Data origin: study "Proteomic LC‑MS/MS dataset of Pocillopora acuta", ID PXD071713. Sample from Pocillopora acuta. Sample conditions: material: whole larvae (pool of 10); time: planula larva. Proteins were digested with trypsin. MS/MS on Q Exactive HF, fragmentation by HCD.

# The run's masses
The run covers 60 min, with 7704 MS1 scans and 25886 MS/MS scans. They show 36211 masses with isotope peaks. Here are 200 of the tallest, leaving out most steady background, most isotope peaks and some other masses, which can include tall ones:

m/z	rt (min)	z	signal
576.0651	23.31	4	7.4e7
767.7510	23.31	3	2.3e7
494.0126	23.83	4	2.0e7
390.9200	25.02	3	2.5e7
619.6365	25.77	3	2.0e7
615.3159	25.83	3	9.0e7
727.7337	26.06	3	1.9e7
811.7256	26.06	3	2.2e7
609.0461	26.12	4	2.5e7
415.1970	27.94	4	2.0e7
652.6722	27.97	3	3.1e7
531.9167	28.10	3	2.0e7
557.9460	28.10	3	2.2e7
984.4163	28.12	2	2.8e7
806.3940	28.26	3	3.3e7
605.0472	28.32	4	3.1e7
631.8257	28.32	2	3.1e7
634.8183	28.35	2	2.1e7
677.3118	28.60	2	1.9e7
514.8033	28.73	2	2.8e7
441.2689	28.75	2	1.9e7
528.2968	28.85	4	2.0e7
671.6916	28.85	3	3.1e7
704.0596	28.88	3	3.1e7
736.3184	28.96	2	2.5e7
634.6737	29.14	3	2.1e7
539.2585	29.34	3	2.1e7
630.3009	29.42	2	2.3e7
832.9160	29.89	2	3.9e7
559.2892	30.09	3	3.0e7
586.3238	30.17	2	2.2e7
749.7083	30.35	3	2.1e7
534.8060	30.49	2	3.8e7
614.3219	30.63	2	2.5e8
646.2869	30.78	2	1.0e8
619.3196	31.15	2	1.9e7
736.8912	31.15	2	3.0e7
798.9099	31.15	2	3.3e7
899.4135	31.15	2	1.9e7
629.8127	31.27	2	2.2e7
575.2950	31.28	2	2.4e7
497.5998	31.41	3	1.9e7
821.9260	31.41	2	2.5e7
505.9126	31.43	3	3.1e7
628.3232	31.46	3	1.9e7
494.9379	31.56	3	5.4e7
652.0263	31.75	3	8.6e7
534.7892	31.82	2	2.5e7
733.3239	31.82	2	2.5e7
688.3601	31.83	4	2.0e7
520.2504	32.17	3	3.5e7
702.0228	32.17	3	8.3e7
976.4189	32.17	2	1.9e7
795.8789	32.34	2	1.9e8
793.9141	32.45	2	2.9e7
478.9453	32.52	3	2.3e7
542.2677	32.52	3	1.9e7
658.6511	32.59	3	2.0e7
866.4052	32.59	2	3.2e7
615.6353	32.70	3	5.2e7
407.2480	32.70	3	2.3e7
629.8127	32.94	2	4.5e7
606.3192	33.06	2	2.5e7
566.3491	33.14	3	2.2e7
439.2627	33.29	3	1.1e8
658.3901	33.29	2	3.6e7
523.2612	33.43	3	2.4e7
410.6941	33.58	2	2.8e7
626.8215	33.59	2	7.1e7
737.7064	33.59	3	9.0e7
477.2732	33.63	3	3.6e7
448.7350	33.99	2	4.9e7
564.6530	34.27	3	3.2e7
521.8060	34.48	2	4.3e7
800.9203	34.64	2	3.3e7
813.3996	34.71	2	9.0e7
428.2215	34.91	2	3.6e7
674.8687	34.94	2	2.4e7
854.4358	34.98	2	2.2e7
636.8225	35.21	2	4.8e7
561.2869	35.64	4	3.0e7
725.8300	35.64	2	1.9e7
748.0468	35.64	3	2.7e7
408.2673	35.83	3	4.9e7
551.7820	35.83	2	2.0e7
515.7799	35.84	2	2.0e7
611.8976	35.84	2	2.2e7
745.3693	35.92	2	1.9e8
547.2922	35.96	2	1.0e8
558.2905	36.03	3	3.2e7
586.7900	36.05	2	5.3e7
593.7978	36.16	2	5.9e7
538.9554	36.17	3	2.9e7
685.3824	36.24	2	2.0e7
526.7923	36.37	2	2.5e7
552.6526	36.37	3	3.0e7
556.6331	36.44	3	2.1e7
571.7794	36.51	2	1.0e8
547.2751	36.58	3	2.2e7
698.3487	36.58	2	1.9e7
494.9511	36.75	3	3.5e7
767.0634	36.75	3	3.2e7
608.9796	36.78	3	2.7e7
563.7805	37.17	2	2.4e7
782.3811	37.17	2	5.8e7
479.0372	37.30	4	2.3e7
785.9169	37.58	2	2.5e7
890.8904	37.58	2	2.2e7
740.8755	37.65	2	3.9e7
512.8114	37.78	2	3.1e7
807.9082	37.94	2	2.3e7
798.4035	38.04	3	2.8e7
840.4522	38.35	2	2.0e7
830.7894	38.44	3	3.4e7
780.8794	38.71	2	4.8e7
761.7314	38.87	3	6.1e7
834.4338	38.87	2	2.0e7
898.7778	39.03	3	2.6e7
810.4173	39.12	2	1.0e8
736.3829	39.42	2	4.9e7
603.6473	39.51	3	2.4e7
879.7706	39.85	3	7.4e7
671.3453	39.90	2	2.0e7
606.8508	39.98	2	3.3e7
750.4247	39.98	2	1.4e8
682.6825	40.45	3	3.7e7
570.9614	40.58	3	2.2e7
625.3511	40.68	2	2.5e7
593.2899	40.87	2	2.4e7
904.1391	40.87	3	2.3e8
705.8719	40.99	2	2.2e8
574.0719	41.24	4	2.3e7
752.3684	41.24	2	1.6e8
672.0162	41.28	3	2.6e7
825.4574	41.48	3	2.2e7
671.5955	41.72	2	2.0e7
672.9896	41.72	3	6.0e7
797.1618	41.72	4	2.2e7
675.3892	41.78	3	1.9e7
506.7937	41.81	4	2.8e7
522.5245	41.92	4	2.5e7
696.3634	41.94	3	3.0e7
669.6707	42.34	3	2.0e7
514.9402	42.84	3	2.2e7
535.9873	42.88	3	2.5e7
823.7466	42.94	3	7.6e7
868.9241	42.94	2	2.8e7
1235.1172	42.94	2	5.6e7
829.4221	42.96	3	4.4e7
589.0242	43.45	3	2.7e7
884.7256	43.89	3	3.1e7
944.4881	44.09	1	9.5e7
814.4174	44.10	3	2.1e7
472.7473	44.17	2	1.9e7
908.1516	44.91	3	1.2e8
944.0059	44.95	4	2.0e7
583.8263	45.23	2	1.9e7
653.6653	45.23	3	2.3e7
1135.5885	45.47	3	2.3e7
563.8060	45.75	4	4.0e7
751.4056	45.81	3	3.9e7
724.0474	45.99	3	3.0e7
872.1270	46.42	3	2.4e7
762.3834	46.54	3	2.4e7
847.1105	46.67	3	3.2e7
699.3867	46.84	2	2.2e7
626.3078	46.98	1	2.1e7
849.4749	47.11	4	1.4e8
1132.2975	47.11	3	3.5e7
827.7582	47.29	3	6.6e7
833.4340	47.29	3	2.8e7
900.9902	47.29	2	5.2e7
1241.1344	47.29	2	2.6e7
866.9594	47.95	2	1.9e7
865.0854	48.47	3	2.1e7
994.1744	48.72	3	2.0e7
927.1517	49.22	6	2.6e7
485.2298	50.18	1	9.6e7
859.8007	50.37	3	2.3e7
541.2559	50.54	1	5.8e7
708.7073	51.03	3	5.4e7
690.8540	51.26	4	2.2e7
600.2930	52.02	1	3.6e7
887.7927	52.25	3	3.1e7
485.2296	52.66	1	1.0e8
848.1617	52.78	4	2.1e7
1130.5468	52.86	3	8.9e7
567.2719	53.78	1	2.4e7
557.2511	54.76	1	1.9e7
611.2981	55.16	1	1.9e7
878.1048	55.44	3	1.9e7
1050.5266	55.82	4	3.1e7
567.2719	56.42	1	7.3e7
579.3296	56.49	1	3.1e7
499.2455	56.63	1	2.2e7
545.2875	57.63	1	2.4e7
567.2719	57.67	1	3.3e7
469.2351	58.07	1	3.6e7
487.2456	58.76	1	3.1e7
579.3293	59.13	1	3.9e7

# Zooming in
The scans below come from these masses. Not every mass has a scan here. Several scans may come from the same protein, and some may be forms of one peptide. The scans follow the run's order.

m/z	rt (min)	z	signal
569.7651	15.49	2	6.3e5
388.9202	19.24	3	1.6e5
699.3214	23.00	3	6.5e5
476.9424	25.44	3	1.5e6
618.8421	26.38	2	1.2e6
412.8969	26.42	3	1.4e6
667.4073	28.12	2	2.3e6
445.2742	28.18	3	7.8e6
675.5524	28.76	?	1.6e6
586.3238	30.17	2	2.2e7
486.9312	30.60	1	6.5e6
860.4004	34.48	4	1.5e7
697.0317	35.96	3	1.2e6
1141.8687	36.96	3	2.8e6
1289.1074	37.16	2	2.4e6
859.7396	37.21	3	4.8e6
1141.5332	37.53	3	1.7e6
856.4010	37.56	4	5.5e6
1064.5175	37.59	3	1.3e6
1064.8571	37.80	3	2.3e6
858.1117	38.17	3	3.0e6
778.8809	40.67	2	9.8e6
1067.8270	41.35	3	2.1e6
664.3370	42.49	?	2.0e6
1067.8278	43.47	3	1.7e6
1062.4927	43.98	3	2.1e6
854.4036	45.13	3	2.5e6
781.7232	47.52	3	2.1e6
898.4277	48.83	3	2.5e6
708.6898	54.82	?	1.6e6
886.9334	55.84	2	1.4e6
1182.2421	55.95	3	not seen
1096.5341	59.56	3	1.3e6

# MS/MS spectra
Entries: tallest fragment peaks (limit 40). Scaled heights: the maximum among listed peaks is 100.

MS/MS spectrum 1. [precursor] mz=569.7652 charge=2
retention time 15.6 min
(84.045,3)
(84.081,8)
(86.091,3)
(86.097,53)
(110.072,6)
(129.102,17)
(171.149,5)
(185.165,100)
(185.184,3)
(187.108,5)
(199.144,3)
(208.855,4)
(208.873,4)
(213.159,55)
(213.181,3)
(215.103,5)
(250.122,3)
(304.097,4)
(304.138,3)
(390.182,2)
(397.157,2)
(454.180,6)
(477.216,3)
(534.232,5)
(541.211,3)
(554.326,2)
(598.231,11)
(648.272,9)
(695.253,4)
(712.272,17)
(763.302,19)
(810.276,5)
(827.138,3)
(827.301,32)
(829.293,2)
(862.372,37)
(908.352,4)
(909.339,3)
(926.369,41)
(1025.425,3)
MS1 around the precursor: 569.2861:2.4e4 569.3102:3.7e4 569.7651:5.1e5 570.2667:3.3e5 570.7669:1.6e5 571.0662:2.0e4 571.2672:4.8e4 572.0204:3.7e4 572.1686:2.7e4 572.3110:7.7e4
Sequences that fit:
* LVVDNGSGM[+15.9949]CK, probability 0.90
From: Actin, cytoplasmic (pdam_00019851, A0A3M6TK64, Pocillopora damicornis)
Labelled peaks: 250.12 [y2], 397.16 [y3], 454.18 [y4], 541.21 [y5], 598.23 [y6], 712.27 [y7], 827.30 [y8], 926.37 [y9], 213.16 [b2], 129.10 [y1-H2O], 390.18 [y4-CH4SO], 534.23 [y6-CH4SO], 648.27 [y7-CH4SO], 695.25 [y7-NH3], 763.30 [y8-CH4SO], 810.28 [y8-NH3], 862.37 [y9-CH4SO], 908.35 [y9-H2O], 909.34 [y9-NH3], 185.17 [a2], 171.15 [internal VV-CO], 187.11 [internal VD-CO], 199.14 [internal VV], 215.10 [internal VD], 84.08 [imm. K-NH3], 86.10 [imm. L/I]

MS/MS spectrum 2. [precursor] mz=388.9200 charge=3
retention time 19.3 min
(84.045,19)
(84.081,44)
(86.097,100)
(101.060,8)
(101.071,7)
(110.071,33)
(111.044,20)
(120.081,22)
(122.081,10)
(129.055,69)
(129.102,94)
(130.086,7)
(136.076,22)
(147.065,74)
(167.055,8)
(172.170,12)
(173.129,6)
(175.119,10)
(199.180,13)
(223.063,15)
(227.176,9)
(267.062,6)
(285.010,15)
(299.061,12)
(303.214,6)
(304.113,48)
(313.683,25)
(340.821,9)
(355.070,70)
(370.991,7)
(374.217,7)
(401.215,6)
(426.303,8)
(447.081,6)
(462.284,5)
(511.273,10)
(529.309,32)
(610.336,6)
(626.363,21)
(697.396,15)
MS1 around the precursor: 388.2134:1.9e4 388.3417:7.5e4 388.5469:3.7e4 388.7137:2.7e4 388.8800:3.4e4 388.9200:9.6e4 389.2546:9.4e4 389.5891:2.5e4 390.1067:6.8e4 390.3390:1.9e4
Sequences that fit:
* IKIIAPPERK, probability 0.90
From: Actin, cytoplasmic (pdam_00019851, A0A3M6TK64, Pocillopora damicornis)
Labelled peaks: 303.21 [y2], 529.31 [y4], 626.36 [y5], 313.68 [y5^2], 697.40 [y6], 462.28 [y8^2], 129.10 [y1-H2O], 130.09 [y1-NH3], 426.30 [internal KIIA], 84.05 [imm. E-H2O], 84.08 [imm. K-NH3], 86.10 [imm. L/I]

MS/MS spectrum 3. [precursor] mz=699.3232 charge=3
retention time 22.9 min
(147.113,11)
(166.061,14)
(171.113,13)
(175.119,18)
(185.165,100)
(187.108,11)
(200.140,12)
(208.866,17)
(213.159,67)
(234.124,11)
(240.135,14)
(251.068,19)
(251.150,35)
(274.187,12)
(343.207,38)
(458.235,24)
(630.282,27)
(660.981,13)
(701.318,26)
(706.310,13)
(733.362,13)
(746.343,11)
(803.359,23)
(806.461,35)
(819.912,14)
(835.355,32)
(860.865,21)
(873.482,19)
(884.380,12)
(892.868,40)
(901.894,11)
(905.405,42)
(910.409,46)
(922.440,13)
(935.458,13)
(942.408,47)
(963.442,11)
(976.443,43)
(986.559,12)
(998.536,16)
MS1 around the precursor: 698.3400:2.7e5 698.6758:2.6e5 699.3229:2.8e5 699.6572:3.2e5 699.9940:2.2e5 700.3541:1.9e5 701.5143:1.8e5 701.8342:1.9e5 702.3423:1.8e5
Sequences that fit:
* LVVDNGSGM[+15.9949]CKAGFAGDDAPR, probability 0.90
From: Actin, cytoplasmic (pdam_00019851, A0A3M6TK64, Pocillopora damicornis)
Labelled peaks: 175.12 [y1], 343.21 [y3], 458.24 [y4], 630.28 [y6], 701.32 [y7], 905.41 [y9], 976.44 [y10], 706.31 [y14^2], 835.36 [y17^2], 892.87 [y18^2], 942.41 [y19^2], 213.16 [b2], 803.36 [y17-CH4SO^2], 860.87 [y18-CH4SO^2], 910.41 [y19-CH4SO^2], 185.17 [a2], 200.14 [internal KA]

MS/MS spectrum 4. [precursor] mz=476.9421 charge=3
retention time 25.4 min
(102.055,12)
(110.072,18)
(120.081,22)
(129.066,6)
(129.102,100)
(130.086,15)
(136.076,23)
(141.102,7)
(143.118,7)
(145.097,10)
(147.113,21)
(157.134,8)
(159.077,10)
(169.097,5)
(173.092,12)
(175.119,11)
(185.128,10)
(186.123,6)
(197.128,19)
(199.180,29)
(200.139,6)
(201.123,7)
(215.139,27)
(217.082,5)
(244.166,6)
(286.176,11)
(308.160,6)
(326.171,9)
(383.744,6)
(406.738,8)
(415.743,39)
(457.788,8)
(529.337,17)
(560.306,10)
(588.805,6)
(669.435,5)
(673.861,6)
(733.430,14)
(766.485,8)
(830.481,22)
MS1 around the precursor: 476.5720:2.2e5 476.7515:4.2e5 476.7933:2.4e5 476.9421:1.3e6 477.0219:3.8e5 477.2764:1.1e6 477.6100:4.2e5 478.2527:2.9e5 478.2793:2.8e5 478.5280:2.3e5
Sequences that fit:
* EITALAPPTM[+15.9949]KIK, probability 0.90
From: Actin, cytoplasmic (pdam_00019851, A0A3M6TK64, Pocillopora damicornis)
Labelled peaks: 147.11 [y1], 733.43 [y6], 830.48 [y7], 415.74 [y7^2], 129.10 [y1-H2O], 130.09 [y1-NH3], 766.49 [y7-CH4SO], 383.74 [y7-CH4SO^2], 406.74 [y7-H2O^2], 326.17 [b3-H2O], 102.06 [a1], 215.14 [a2], 286.18 [internal ITA]

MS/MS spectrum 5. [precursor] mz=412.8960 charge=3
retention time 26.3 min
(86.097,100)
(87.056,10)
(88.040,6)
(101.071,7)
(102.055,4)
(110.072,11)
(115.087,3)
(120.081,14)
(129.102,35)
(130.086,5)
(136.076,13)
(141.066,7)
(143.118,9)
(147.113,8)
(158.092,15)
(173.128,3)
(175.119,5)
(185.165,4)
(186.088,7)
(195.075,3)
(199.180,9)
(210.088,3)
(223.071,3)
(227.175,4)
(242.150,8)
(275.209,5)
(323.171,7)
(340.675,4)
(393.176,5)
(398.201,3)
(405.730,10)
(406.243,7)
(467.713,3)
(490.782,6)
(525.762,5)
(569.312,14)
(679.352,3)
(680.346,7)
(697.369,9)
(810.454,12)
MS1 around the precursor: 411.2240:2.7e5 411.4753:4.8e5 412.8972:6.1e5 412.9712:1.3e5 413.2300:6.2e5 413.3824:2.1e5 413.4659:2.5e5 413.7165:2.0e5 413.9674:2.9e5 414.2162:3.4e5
Sequences that fit:
* NAAGIIQYMKK, probability 0.99
From: Protein disulfide-isomerase (pdam_00000763, A0A3M6TV91, Pocillopora damicornis)
Labelled peaks: 147.11 [y1], 275.21 [y2], 406.24 [y3], 569.31 [y4], 697.37 [y5], 810.45 [y6], 405.73 [y6^2], 490.78 [y8^2], 186.09 [b2], 129.10 [y1-H2O], 130.09 [y1-NH3], 680.35 [y5-NH3], 340.68 [y5-NH3^2], 87.06 [a1], 158.09 [a2], 199.18 [internal II-CO], 227.18 [internal II], 242.15 [internal IQ], 86.10 [imm. L/I], 101.07 [imm. Q], 136.08 [imm. Y]

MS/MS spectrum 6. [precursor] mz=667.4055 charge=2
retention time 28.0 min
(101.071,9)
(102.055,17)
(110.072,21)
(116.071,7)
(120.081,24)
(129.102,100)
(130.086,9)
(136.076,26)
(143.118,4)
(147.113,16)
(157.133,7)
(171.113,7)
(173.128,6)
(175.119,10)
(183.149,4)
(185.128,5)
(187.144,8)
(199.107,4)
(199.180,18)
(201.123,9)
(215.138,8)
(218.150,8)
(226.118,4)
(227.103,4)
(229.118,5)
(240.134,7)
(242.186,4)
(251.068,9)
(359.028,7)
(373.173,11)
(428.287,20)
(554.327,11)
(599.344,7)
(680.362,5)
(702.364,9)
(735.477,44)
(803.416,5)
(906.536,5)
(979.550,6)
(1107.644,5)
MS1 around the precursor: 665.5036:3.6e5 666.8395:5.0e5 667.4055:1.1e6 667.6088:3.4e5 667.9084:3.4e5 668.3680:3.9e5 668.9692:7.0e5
Sequences that fit:
* LIKEDPPIPLAK, probability 0.99
From: Protein disulfide-isomerase (pdam_00000763, A0A3M6TV91, Pocillopora damicornis)
Labelled peaks: 147.11 [y1], 218.15 [y2], 428.29 [y4], 735.48 [y7], 979.55 [y9], 1107.64 [y10], 554.33 [y10^2], 599.34 [b5], 906.54 [b8], 129.10 [y1-H2O], 130.09 [y1-NH3], 201.12 [y2-NH3], 199.18 [a2], 373.17 [internal KED], 102.06 [imm. E]

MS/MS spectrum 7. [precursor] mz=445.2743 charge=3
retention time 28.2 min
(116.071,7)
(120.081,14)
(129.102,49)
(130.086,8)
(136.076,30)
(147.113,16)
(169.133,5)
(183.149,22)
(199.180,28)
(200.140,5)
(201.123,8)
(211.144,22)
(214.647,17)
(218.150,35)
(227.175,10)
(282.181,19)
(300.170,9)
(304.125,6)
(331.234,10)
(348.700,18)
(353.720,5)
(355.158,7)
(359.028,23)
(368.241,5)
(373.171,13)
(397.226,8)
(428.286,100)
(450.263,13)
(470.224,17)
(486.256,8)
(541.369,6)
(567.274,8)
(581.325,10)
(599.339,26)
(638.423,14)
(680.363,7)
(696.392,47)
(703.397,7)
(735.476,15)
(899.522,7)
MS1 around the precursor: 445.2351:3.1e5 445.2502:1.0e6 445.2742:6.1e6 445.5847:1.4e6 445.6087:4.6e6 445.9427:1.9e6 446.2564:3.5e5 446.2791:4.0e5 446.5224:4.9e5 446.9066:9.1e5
Same neutral mass as scan 6, at another charge and at about the same time. Recurring here: scan 6's b5, y1, y2, y4 and y7.
Sequences that fit:
* LIKEDPPIPLAK, probability 0.99
From: Protein disulfide-isomerase (pdam_00000763, A0A3M6TV91, Pocillopora damicornis)
Labelled peaks: 147.11 [y1], 218.15 [y2], 331.23 [y3], 428.29 [y4], 214.65 [y4^2], 541.37 [y5], 638.42 [y6], 735.48 [y7], 368.24 [y7^2], 227.18 [b2], 599.34 [b5], 300.17 [b5^2], 696.39 [b6], 348.70 [b6^2], 397.23 [b7^2], 129.10 [y1-H2O], 130.09 [y1-NH3], 200.14 [y2-H2O], 201.12 [y2-NH3], 169.13 [b3-H2O^2], 581.33 [b5-H2O], 199.18 [a2], 183.15 [internal PI-CO], 211.14 [internal PI], 282.18 [internal PLA], 355.16 [internal KED-H2O], 373.17 [internal KED], 470.22 [internal KEDP], 486.26 [internal IKED]

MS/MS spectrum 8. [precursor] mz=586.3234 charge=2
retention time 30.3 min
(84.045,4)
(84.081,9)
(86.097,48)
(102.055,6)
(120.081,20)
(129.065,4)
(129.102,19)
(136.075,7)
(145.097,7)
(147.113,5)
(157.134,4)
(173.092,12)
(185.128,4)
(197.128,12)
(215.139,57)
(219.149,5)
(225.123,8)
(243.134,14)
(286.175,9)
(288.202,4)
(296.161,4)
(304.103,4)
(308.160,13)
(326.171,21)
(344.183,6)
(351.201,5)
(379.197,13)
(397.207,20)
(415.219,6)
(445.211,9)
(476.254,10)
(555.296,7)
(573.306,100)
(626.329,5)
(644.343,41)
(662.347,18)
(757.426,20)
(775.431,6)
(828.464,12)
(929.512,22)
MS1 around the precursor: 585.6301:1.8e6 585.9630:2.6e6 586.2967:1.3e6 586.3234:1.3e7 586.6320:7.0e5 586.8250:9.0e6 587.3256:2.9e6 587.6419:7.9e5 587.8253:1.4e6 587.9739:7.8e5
Against scan 4, this peptide measures about 257.17 Da lighter. The peaks in common include scan 4's y1. Moved by the same mass: that scan's y6 to 476.25 (y4 here), y7 to 573.31 (y5 here).
Sequences that fit:
* EITALAPPTMK, probability 0.99
From: Actin, cytoplasmic (pdam_00019851, A0A3M6TK64, Pocillopora damicornis)
Labelled peaks: 147.11 [y1], 379.20 [y3], 476.25 [y4], 573.31 [y5], 644.34 [y6], 757.43 [y7], 828.46 [y8], 929.51 [y9], 243.13 [b2], 344.18 [b3], 415.22 [b4], 129.10 [y1-H2O], 555.30 [y5-H2O], 626.33 [y6-H2O], 225.12 [b2-H2O], 326.17 [b3-H2O], 397.21 [b4-H2O], 775.43 [b8-H2O], 102.06 [a1], 215.14 [a2], 145.10 [internal TA-CO], 157.13 [internal AL-CO], 173.09 [internal TA], 185.13 [internal AL], 286.18 [internal ITA], 296.16 [internal PPT], 84.05 [imm. E-H2O], 84.08 [imm. K-NH3], 86.10 [imm. L/I]

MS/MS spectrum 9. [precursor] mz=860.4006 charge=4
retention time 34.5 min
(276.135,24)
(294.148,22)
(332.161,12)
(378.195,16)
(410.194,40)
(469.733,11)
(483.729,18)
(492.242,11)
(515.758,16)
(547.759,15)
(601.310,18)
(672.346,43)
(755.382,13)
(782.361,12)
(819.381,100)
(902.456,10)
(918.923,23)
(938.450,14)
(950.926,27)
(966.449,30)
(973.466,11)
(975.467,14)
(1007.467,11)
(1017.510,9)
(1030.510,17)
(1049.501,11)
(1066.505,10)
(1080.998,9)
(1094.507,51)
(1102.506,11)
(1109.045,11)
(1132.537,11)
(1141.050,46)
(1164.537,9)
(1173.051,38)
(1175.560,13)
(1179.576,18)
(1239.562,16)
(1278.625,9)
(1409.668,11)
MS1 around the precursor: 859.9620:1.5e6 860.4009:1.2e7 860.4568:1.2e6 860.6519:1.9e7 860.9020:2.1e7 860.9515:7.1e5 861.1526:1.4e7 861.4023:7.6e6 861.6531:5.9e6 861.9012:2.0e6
Sequences that fit: no peptide assigned

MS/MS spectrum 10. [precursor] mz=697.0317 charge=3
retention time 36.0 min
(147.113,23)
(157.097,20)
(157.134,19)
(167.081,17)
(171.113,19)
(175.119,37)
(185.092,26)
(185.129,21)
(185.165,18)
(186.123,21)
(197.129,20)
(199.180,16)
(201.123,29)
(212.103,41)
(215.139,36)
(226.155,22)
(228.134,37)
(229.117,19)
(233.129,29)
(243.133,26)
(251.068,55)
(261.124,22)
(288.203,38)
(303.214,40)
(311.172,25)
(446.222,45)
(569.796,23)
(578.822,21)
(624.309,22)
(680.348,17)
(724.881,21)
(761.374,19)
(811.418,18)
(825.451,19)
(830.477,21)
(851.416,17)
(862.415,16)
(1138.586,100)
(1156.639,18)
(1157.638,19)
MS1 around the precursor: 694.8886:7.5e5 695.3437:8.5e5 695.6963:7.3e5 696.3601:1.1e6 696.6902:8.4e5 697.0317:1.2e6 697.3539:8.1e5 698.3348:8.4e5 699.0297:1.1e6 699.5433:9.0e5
Sequences that fit: unidentified

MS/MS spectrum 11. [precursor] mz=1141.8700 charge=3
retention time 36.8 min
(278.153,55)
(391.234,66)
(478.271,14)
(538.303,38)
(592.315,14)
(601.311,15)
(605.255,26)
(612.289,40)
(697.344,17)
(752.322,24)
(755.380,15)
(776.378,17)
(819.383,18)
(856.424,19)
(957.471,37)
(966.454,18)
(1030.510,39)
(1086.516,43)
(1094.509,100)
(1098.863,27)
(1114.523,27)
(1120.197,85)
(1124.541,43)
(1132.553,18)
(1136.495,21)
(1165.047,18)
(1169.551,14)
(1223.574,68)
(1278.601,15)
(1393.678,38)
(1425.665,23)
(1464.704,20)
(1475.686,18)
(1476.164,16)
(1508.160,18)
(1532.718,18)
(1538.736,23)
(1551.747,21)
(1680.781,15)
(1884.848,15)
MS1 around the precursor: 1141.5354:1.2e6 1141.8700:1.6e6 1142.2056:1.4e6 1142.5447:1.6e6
Sequences that fit:
* FRCPEALFQPSFLGM[+15.9949]EASGIHETTYNSIMK picked at isotope +3, probability 0.50
* FRCPEALFQ[+0.9840]PSFLGM[+15.9949]EASGIHETTYNSIMK picked at isotope +2, probability 0.40
From: a variant or close relative of Actin, cytoplasmic (pdam_00019851, A0A3M6TK64, Pocillopora damicornis)
Labelled peaks for the first candidate: 278.15 [y2], 391.23 [y3], 478.27 [y4], 592.32 [y5], 755.38 [y6], 856.42 [y7], 957.47 [y8], 1086.52 [y9], 1223.57 [y10], 612.29 [y10^2], 1393.68 [y12], 697.34 [y12^2], 1551.75 [y14], 776.38 [y14^2], 1680.78 [y15], 1884.85 [y17], 1165.05 [y21^2]

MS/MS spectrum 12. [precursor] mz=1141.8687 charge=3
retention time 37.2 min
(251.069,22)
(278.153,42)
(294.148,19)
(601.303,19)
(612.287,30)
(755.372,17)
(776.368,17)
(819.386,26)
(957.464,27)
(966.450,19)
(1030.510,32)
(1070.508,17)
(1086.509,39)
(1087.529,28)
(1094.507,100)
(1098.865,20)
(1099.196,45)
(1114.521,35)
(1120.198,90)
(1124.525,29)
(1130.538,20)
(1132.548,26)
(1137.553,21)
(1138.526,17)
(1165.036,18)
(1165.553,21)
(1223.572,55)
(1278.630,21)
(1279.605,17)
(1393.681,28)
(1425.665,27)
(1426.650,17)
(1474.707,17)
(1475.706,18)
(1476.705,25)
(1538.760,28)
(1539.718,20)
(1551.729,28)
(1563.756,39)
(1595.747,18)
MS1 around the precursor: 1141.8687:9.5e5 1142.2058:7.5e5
Sequences that fit:
* FRCPEALFQPSFLGM[+15.9949]EASGIHETTYNSIMK picked at isotope +3, probability 0.45
* FRCPEALFQ[+0.9840]PSFLGM[+15.9949]EASGIHETTYNSIMK picked at isotope +2, probability 0.40
* something unlisted, probability 0.15
From: a variant or close relative of Actin, cytoplasmic (pdam_00019851, A0A3M6TK64, Pocillopora damicornis)
Labelled peaks for the first candidate: 278.15 [y2], 755.37 [y6], 957.46 [y8], 1086.51 [y9], 1223.57 [y10], 612.29 [y10^2], 1393.68 [y12], 1551.73 [y14], 776.37 [y14^2], 1165.04 [y21^2]

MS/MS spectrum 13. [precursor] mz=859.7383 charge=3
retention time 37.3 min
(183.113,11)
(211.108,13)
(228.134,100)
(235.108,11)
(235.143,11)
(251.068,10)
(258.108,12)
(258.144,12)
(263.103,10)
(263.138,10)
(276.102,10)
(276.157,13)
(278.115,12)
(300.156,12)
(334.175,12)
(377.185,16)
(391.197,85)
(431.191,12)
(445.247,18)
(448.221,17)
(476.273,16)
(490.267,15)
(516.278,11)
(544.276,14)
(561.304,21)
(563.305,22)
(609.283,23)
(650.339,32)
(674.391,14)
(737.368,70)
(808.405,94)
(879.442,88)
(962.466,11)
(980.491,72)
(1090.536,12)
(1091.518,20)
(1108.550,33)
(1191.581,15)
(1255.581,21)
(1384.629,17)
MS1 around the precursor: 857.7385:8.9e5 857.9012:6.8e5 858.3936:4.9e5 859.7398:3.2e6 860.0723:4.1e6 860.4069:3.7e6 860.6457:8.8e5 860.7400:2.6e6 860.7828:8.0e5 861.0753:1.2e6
Sequences that fit:
* LNYVALDFEQEM[+15.9949]QTAASSSSLEK, probability 0.99
From: Actin, cytoplasmic (pdam_00019851, A0A3M6TK64, Pocillopora damicornis)
Labelled peaks: 276.16 [y2], 476.27 [y4], 563.31 [y5], 650.34 [y6], 737.37 [y7], 808.41 [y8], 879.44 [y9], 980.49 [y10], 1108.55 [y11], 1255.58 [y12], 1384.63 [y13], 228.13 [b2], 391.20 [b3], 490.27 [b4], 561.30 [b5], 674.39 [b6], 258.14 [y2-H2O], 1090.54 [y11-H2O], 1091.52 [y11-NH3], 1191.58 [y12-CH4SO], 211.11 [b2-NH3], 544.28 [b5-NH3], 235.11 [internal DF-CO], 235.14 [internal YV-CO], 258.11 [internal EQ], 263.10 [internal DF], 263.14 [internal YV], 276.10 [internal M[+15.9949]Q], 278.12 [internal NY], 300.16 [internal ALD], 334.18 [internal YVA], 377.19 [internal NYV], 448.22 [internal NYVA]

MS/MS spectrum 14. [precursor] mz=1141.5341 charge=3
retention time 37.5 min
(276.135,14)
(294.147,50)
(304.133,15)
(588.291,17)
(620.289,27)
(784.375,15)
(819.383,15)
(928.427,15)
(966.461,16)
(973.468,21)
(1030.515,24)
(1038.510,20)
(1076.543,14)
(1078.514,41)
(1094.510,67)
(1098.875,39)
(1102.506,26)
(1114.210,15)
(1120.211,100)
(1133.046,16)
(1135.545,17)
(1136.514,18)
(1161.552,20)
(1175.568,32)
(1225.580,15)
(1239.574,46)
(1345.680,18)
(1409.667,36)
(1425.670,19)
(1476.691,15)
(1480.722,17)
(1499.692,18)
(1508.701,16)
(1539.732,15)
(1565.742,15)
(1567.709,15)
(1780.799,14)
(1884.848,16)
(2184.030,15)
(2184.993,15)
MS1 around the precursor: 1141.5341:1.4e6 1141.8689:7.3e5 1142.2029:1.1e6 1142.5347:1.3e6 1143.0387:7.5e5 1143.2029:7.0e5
Sequences that fit:
* FRAPEAM[+15.9949]FQPSFLGMESAGIHETTYNSIM[+15.9949]K, probability 0.90
From: Actin, cytoplasmic (pdam_00019851, A0A3M6TK64, Pocillopora damicornis)
Labelled peaks: 294.15 [y2], 973.47 [y8], 1102.51 [y9], 1239.57 [y10], 620.29 [y10^2], 1409.67 [y12], 1480.72 [y13], 784.38 [y14^2], 1884.85 [y17], 819.38 [b7], 966.46 [b8], 1094.51 [b9], 1425.67 [b12], 928.43 [b16^2], 2184.03 [b20], 1225.58 [b22^2], 1508.70 [b27^2], 1038.51 [y9-CH4SO], 1175.57 [y10-CH4SO], 588.29 [y10-CH4SO^2], 1345.68 [y12-CH4SO], 1030.52 [b9-CH4SO], 1499.69 [b27-H2O^2], 1135.55 [precursor-H2O^3], 276.14 [internal FQ]

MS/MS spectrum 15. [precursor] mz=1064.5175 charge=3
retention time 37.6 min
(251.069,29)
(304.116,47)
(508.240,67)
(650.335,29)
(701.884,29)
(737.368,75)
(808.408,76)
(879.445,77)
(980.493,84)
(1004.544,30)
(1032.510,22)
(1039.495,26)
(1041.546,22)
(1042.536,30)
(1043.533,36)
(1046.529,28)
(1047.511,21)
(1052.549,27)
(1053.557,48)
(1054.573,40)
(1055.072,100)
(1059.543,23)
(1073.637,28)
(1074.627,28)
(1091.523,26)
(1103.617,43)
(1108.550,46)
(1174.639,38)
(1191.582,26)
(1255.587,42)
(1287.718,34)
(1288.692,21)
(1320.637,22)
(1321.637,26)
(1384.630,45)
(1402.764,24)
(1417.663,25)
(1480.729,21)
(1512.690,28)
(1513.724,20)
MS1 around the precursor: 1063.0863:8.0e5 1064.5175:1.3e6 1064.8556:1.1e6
Sequences that fit:
* DIKEKLNYVALDFEQEM[+15.9949]QTAASSSSLEK picked at isotope +1, probability 0.98
From: Actin, cytoplasmic (pdam_00019851, A0A3M6TK64, Pocillopora damicornis)
Labelled peaks: 650.34 [y6], 737.37 [y7], 808.41 [y8], 879.45 [y9], 980.49 [y10], 1108.55 [y11], 1255.59 [y12], 1384.63 [y13], 1512.69 [y14], 1004.54 [b8], 1103.62 [b9], 1174.64 [b10], 1402.76 [b12], 701.88 [b12^2], 1091.52 [y11-NH3], 1191.58 [y12-CH4SO], 1320.64 [y13-CH4SO], 1513.72 [b27-H2O^2], 1321.64 [y13-CH4SO 13C]

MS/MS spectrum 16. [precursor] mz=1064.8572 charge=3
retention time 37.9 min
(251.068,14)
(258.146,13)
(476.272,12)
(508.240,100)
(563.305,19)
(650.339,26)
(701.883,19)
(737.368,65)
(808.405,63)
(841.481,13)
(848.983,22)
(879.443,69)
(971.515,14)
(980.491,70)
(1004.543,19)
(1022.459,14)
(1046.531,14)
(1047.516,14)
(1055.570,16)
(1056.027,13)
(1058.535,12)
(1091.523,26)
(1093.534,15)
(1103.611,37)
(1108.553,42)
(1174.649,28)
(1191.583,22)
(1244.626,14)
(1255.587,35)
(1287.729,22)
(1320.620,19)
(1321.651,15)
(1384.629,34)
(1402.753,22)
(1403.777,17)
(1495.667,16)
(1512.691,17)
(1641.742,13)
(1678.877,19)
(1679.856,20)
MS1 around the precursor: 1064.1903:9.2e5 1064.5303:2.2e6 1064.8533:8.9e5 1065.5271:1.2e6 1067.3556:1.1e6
Sequences that fit:
* DIKEKLNYVALDFEQEM[+15.9949]QTAASSSSLEK picked at isotope +2, probability 0.99
From: Actin, cytoplasmic (pdam_00019851, A0A3M6TK64, Pocillopora damicornis)
Labelled peaks: 476.27 [y4], 563.31 [y5], 650.34 [y6], 737.37 [y7], 808.41 [y8], 879.44 [y9], 980.49 [y10], 1108.55 [y11], 1255.59 [y12], 1384.63 [y13], 1512.69 [y14], 1641.74 [y15], 841.48 [b7], 1004.54 [b8], 1103.61 [b9], 1174.65 [b10], 1287.73 [b11], 1402.75 [b12], 701.88 [b12^2], 1678.88 [b14], 258.15 [y2-H2O], 1091.52 [y11-NH3], 1191.58 [y12-CH4SO], 1495.67 [y14-NH3]

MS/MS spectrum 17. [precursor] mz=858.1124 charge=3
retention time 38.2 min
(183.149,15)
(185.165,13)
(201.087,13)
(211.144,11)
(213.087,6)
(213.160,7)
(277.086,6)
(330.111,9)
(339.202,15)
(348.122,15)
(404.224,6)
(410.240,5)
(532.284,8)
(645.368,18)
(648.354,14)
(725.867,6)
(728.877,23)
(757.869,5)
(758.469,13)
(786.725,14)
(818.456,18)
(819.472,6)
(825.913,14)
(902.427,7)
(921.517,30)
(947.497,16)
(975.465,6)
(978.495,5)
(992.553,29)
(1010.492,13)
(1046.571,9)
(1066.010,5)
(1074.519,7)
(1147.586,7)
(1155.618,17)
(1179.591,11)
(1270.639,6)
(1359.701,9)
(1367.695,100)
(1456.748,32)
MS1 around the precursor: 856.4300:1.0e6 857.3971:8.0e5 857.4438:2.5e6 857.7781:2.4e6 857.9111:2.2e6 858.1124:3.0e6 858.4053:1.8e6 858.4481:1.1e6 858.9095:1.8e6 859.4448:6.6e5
Sequences that fit:
* VLPLQAM[+15.9949]CNKPPSEVEGLGLVTCR picked at isotope +2, probability 0.90
From: UPAR/Ly6 domain-containing protein (pdam_00017546, A0A3M6UBA9, Pocillopora damicornis)
Labelled peaks: 648.35 [y6], 818.46 [y8], 947.50 [y9], 1046.57 [y10], 1359.70 [y13], 1456.75 [y14], 728.88 [y14^2], 1010.49 [y19^2], 1074.52 [y20^2], 1179.59 [y22^2], 786.73 [y22^3], 213.16 [b2], 978.50 [y19-CH4SO^2], 1066.01 [y20-NH3^2], 1147.59 [y22-CH4SO^2], 185.17 [a2], 339.20 [internal PLQ], 410.24 [internal PLQA]

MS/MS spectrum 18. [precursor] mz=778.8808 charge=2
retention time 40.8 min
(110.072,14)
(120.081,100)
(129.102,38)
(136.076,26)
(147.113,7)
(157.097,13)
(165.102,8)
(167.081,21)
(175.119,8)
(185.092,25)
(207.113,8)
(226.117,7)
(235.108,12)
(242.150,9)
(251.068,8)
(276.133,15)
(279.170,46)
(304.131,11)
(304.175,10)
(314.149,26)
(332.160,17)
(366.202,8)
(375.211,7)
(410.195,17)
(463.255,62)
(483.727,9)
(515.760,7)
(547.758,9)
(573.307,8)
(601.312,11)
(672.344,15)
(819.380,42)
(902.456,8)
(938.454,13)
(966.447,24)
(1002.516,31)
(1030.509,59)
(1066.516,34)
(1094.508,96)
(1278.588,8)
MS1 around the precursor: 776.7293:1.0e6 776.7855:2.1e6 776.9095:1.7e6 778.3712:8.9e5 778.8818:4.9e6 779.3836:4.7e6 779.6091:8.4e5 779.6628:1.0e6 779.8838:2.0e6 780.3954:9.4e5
Compared with scan 14, the neutral mass is about 1865.83 Da lighter. Recurring here: scan 14's b7, b8 and b9.
Sequences that fit:
* FRAPEAM[+15.9949]FQPSFL, probability 0.99
From: Actin, cytoplasmic (pdam_00019851, A0A3M6TK64, Pocillopora damicornis)
Labelled peaks: 279.17 [y2], 366.20 [y3], 463.26 [y4], 304.18 [b2], 375.21 [b3], 601.31 [b5], 672.34 [b6], 819.38 [b7], 410.20 [b7^2], 966.45 [b8], 483.73 [b8^2], 1094.51 [b9], 547.76 [b9^2], 1278.59 [b11], 573.31 [y5-H2O], 902.46 [b8-CH4SO], 1030.51 [b9-CH4SO], 938.45 [a8], 1066.52 [a9], 157.10 [internal PS-CO], 167.08 [internal PS-H2O], 185.09 [internal PS], 207.11 [internal SF-CO], 226.12 [internal QP], 235.11 [internal SF], 276.13 [internal FQ], 314.15 [internal PSF-H2O], 332.16 [internal PSF], 120.08 [imm. F]

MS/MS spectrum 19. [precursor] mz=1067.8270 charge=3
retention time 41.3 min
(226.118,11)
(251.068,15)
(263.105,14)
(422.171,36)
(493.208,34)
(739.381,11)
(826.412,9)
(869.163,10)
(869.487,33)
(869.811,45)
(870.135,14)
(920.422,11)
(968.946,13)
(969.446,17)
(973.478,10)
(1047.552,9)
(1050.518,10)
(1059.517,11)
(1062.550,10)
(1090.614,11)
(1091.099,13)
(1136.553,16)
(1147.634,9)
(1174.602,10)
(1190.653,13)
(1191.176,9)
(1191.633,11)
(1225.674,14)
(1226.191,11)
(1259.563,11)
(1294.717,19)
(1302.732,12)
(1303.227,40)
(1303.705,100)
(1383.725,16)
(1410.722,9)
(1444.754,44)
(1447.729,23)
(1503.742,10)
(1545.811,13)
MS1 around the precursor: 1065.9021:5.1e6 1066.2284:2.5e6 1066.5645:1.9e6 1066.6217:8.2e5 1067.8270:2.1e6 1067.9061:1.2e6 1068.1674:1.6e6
Sequences that fit:
* MDATANDAPSPYEVSGFPTIYFSPM[+15.9949]YGKK picked at isotope +1, probability 0.55
* something unlisted, probability 0.45
From: Protein disulfide-isomerase (pdam_00000763, A0A3M6TV91, Pocillopora damicornis), if the peptide is right
Labelled peaks: 739.38 [y6], 826.41 [y7], 973.48 [y8], 1136.55 [y9], 1447.73 [y12], 1383.73 [y12-CH4SO]

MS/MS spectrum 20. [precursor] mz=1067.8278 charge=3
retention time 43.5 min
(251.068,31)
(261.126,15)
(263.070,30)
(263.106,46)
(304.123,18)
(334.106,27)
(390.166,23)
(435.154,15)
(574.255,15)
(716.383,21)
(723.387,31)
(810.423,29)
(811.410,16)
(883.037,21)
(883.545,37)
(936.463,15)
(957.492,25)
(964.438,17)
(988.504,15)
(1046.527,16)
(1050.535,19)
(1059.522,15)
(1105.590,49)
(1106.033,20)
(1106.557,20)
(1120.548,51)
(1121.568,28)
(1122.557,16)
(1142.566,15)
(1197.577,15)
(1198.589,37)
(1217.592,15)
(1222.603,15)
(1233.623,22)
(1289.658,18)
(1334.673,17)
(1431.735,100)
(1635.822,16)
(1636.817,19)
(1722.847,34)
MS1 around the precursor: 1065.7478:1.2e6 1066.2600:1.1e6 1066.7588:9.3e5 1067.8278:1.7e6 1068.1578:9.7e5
Sequences that fit:
* M[+15.9949]DATANDAPSPYEVSGFPTIYFSPMYGKK picked at isotope +1, probability 0.85
* something unlisted, probability 0.15
From: Protein disulfide-isomerase (pdam_00000763, A0A3M6TV91, Pocillopora damicornis)
Labelled peaks: 723.39 [y6], 810.42 [y7], 957.49 [y8], 1120.55 [y9], 1233.62 [y10], 1334.67 [y11], 1431.74 [y12], 716.38 [y12^2], 1635.82 [y14], 1722.85 [y15], 1106.03 [y19^2], 263.07 [b2], 334.11 [b3], 435.15 [b4], 261.13 [internal PY], 390.17 [internal PYE], 1636.82 [y14 13C]

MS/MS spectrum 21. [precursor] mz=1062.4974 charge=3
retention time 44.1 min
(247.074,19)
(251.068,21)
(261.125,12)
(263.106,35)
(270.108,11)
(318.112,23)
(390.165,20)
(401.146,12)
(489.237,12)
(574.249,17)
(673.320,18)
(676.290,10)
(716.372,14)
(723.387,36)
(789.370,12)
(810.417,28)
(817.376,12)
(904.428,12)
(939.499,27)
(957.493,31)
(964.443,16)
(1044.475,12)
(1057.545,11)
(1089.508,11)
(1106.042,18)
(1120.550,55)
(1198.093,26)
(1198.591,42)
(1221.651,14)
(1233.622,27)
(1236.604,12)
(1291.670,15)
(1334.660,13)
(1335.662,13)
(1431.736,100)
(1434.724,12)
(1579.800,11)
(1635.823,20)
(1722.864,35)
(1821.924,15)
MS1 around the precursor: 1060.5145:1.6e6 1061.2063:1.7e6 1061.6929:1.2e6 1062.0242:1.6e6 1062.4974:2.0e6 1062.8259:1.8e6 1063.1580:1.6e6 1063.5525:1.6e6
Sequences that fit:
* MDATANDAPSPYEVSGFPTIYFSPMYGKK picked at isotope +1, probability 0.95
From: Protein disulfide-isomerase (pdam_00000763, A0A3M6TV91, Pocillopora damicornis)
Labelled peaks: 723.39 [y6], 810.42 [y7], 957.49 [y8], 1120.55 [y9], 1233.62 [y10], 1431.74 [y12], 716.37 [y12^2], 1635.82 [y14], 1722.86 [y15], 1821.92 [y16], 1106.04 [y19^2], 1198.09 [y21^2], 247.07 [b2], 318.11 [b3], 401.15 [b4-H2O], 261.13 [internal PY], 390.17 [internal PYE], 489.24 [internal PYEV], 574.25 [internal PSPYE], 673.32 [internal PSPYEV], 1198.59 [y21^2 13C]

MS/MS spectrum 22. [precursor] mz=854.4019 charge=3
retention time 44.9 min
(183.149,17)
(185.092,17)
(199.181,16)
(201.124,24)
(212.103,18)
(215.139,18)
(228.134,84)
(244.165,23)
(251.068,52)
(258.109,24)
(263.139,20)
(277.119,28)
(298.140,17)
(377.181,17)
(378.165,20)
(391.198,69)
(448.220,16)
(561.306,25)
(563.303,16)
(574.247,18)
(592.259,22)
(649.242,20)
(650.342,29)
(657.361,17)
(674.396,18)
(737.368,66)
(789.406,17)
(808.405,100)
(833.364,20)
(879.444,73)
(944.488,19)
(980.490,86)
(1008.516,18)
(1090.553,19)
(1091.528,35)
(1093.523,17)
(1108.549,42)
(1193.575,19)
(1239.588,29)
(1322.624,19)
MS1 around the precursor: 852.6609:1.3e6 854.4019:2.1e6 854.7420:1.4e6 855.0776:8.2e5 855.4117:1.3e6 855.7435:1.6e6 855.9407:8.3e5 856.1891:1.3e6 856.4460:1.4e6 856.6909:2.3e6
Relative to scan 13, this peptide measures about 16.01 Da lighter. Recurring here: scan 13's b5, y5, y6, y7, y8, y9, y10 and y11. Shifted by that mass: scan 13's y12 to 1239.59.
Sequences that fit:
* LNYVALDFEQEMQTAASSSSLEK, probability 0.90
From: Actin, cytoplasmic (pdam_00019851, A0A3M6TK64, Pocillopora damicornis)
Labelled peaks: 563.30 [y5], 650.34 [y6], 737.37 [y7], 808.41 [y8], 879.44 [y9], 980.49 [y10], 1108.55 [y11], 1239.59 [y12], 228.13 [b2], 391.20 [b3], 561.31 [b5], 1193.58 [b10], 1322.62 [b11], 1091.53 [y11-NH3], 657.36 [b6-NH3], 201.12 [internal SL], 258.11 [internal EQ], 263.14 [internal YV], 277.12 [internal FE], 377.18 [internal NYV], 448.22 [internal NYVA]

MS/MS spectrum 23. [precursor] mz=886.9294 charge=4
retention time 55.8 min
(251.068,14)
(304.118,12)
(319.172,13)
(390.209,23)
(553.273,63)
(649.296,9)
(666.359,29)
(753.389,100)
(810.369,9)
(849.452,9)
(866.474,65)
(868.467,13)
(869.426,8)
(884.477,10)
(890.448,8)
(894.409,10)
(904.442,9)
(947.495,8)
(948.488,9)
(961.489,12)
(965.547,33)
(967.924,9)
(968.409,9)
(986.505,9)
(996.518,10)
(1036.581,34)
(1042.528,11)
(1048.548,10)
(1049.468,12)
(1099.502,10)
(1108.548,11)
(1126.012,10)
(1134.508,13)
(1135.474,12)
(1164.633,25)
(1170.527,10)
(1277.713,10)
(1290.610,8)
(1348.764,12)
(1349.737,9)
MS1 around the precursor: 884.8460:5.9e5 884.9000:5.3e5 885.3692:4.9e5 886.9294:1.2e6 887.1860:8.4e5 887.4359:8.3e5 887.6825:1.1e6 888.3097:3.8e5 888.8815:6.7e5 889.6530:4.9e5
Sequences that fit:
* EKM[+15.9949]TQIM[+15.9949]FETFNCPAMYVAIQAVLSLYASGR, probability 0.85
* something unlisted, probability 0.15
From: a variant or close relative of Actin, cytoplasmic (pdam_00019851, A0A3M6TK64, Pocillopora damicornis)
Labelled peaks: 319.17 [y3], 390.21 [y4], 553.27 [y5], 666.36 [y6], 753.39 [y7], 866.47 [y8], 965.55 [y9], 1036.58 [y10], 1164.63 [y11], 1277.71 [y12], 1348.76 [y13], 894.41 [b7], 1170.53 [b9], 967.92 [b16^2], 1134.51 [b19^2], 1290.61 [b22^2], 849.45 [y8-NH3]

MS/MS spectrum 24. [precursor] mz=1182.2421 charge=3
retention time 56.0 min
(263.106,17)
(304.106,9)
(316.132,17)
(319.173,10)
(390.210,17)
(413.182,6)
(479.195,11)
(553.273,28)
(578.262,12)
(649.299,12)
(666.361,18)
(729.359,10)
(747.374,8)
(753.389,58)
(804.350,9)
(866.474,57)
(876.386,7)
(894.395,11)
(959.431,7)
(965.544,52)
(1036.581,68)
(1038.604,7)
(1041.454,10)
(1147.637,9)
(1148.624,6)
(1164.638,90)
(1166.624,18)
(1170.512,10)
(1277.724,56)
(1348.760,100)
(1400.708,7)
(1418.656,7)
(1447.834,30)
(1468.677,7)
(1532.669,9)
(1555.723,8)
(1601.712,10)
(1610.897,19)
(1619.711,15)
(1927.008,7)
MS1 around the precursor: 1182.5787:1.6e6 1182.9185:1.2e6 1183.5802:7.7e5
The same neutral mass as scan 23, at another charge and at about the same time. The peaks in common include scan 23's y6, y7, y8, y9, y10, y11, y12 and y13.
Sequences that fit:
* EKM[+15.9949]TQIM[+15.9949]FETFNCPAMYVAIQAVLSLYASGR, probability 0.80
* EKM[+15.9949]TQIMFETFNCPAM[+15.9949]YVAIQAVLSLYASGR, probability 0.10
From: a variant or close relative of Actin, cytoplasmic (pdam_00019851, A0A3M6TK64, Pocillopora damicornis)
Labelled peaks for the first candidate: 319.17 [y3], 390.21 [y4], 553.27 [y5], 666.36 [y6], 753.39 [y7], 866.47 [y8], 965.54 [y9], 1036.58 [y10], 1164.64 [y11], 1277.72 [y12], 1348.76 [y13], 1447.83 [y14], 1610.90 [y15], 747.37 [b6], 1170.51 [b9], 1532.67 [b12], 729.36 [b6-H2O], 1468.68 [b12-CH4SO]

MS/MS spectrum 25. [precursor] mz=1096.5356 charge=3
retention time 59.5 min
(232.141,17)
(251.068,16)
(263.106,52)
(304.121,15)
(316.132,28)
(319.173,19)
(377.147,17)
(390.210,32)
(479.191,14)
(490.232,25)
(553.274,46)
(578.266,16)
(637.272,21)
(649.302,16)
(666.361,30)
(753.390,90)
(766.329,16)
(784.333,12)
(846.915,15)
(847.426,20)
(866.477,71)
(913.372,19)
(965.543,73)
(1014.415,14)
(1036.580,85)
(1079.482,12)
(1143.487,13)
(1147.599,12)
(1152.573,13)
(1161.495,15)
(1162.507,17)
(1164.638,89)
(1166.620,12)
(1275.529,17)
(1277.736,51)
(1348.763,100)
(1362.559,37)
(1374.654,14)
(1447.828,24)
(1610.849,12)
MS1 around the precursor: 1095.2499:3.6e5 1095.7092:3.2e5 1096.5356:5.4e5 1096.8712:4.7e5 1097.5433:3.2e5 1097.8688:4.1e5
Relative to scan 23, this peptide measures about 257.10 Da lighter. The peaks in common include that scan's y6, y7, y8, y9, y10, y11, y12 and y13.
Sequences that fit:
* M[+15.9949]TQIM[+15.9949]FETFNCPAMYVAIQAVLSLYASGR, probability 0.90
From: a variant or close relative of Actin, cytoplasmic (pdam_00019851, A0A3M6TK64, Pocillopora damicornis)
Labelled peaks: 232.14 [y2], 319.17 [y3], 390.21 [y4], 553.27 [y5], 666.36 [y6], 753.39 [y7], 866.48 [y8], 965.54 [y9], 1036.58 [y10], 1164.64 [y11], 1277.74 [y12], 1348.76 [y13], 1447.83 [y14], 377.15 [b3], 490.23 [b4], 637.27 [b5], 784.33 [b6], 913.37 [b7], 1161.50 [b9], 1275.53 [b10], 1147.60 [y11-NH3], 766.33 [b6-H2O], 1143.49 [b9-H2O], 1162.51 [b9 13C]

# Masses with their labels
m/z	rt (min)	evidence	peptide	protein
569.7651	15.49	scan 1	LVVDNGSGM[+15.9949]CK	Actin, cytoplasmic (A0A3M6TK64)
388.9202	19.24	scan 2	IKIIAPPERK	Actin, cytoplasmic (A0A3M6TK64)
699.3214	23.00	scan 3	LVVDNGSGM[+15.9949]CKAGFAGDDAPR	Actin, cytoplasmic (A0A3M6TK64)
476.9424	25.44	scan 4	EITALAPPTM[+15.9949]KIK	Actin, cytoplasmic (A0A3M6TK64)
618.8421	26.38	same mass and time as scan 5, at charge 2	NAAGIIQYMKK	Protein disulfide-isomerase (A0A3M6TV91)
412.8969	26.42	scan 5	NAAGIIQYMKK	Protein disulfide-isomerase (A0A3M6TV91)
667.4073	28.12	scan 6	LIKEDPPIPLAK	Protein disulfide-isomerase (A0A3M6TV91)
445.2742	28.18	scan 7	LIKEDPPIPLAK	Protein disulfide-isomerase (A0A3M6TV91)
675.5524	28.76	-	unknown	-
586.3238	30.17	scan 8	EITALAPPTMK	Actin, cytoplasmic (A0A3M6TK64)
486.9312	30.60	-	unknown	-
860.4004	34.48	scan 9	unknown	-
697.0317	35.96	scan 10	unknown	-
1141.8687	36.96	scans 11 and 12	FRCPEALFQPSFLGM[+15.9949]EASGIHETTYNSIMK picked at isotope +3 (uncertain)	a variant or close relative of Actin, cytoplasmic (A0A3M6TK64)
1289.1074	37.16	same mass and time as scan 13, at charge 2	LNYVALDFEQEM[+15.9949]QTAASSSSLEK	Actin, cytoplasmic (A0A3M6TK64)
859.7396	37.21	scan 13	LNYVALDFEQEM[+15.9949]QTAASSSSLEK	Actin, cytoplasmic (A0A3M6TK64)
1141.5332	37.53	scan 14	FRAPEAM[+15.9949]FQPSFLGMESAGIHETTYNSIM[+15.9949]K	Actin, cytoplasmic (A0A3M6TK64)
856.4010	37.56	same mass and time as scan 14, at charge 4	FRAPEAM[+15.9949]FQPSFLGMESAGIHETTYNSIM[+15.9949]K	Actin, cytoplasmic (A0A3M6TK64)
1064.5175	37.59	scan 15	DIKEKLNYVALDFEQEM[+15.9949]QTAASSSSLEK picked at isotope +1	Actin, cytoplasmic (A0A3M6TK64)
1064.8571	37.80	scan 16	DIKEKLNYVALDFEQEM[+15.9949]QTAASSSSLEK picked at isotope +2	Actin, cytoplasmic (A0A3M6TK64)
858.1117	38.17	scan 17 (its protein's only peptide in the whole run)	VLPLQAM[+15.9949]CNKPPSEVEGLGLVTCR picked at isotope +2	UPAR/Ly6 domain-containing protein (A0A3M6UBA9) (rests on one peptide)
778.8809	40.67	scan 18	FRAPEAM[+15.9949]FQPSFL	Actin, cytoplasmic (A0A3M6TK64)
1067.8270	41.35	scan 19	MDATANDAPSPYEVSGFPTIYFSPM[+15.9949]YGKK picked at isotope +1 (uncertain)	Protein disulfide-isomerase (A0A3M6TV91), if the peptide is right
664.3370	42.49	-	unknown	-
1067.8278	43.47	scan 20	M[+15.9949]DATANDAPSPYEVSGFPTIYFSPMYGKK picked at isotope +1	Protein disulfide-isomerase (A0A3M6TV91)
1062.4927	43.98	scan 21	MDATANDAPSPYEVSGFPTIYFSPMYGKK picked at isotope +1	Protein disulfide-isomerase (A0A3M6TV91)
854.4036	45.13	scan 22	LNYVALDFEQEMQTAASSSSLEK	Actin, cytoplasmic (A0A3M6TK64)
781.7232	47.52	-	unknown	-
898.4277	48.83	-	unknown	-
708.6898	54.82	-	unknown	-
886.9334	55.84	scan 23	EKM[+15.9949]TQIM[+15.9949]FETFNCPAMYVAIQAVLSLYASGR	a variant or close relative of Actin, cytoplasmic (A0A3M6TK64)
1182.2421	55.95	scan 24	EKM[+15.9949]TQIM[+15.9949]FETFNCPAMYVAIQAVLSLYASGR (site uncertain)	a variant or close relative of Actin, cytoplasmic (A0A3M6TK64)
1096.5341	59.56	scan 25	M[+15.9949]TQIM[+15.9949]FETFNCPAMYVAIQAVLSLYASGR	a variant or close relative of Actin, cytoplasmic (A0A3M6TK64)

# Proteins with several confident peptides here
- Scans 1, 2, 3, 4, 8, 11, 12, 13, 14, 15, 16, 18, 22, 23, 24 and 25: 12 peptides of Actin, cytoplasmic (pdam_00019851, A0A3M6TK64, Pocillopora damicornis) or of its close relatives.
- Scans 5, 6, 7, 20 and 21: 3 peptides of Protein disulfide-isomerase (pdam_00000763, A0A3M6TV91, Pocillopora damicornis). These scans cover residues 64-75, 114-124 and 420-448 of its 493 residues. Scan 19 may belong here too.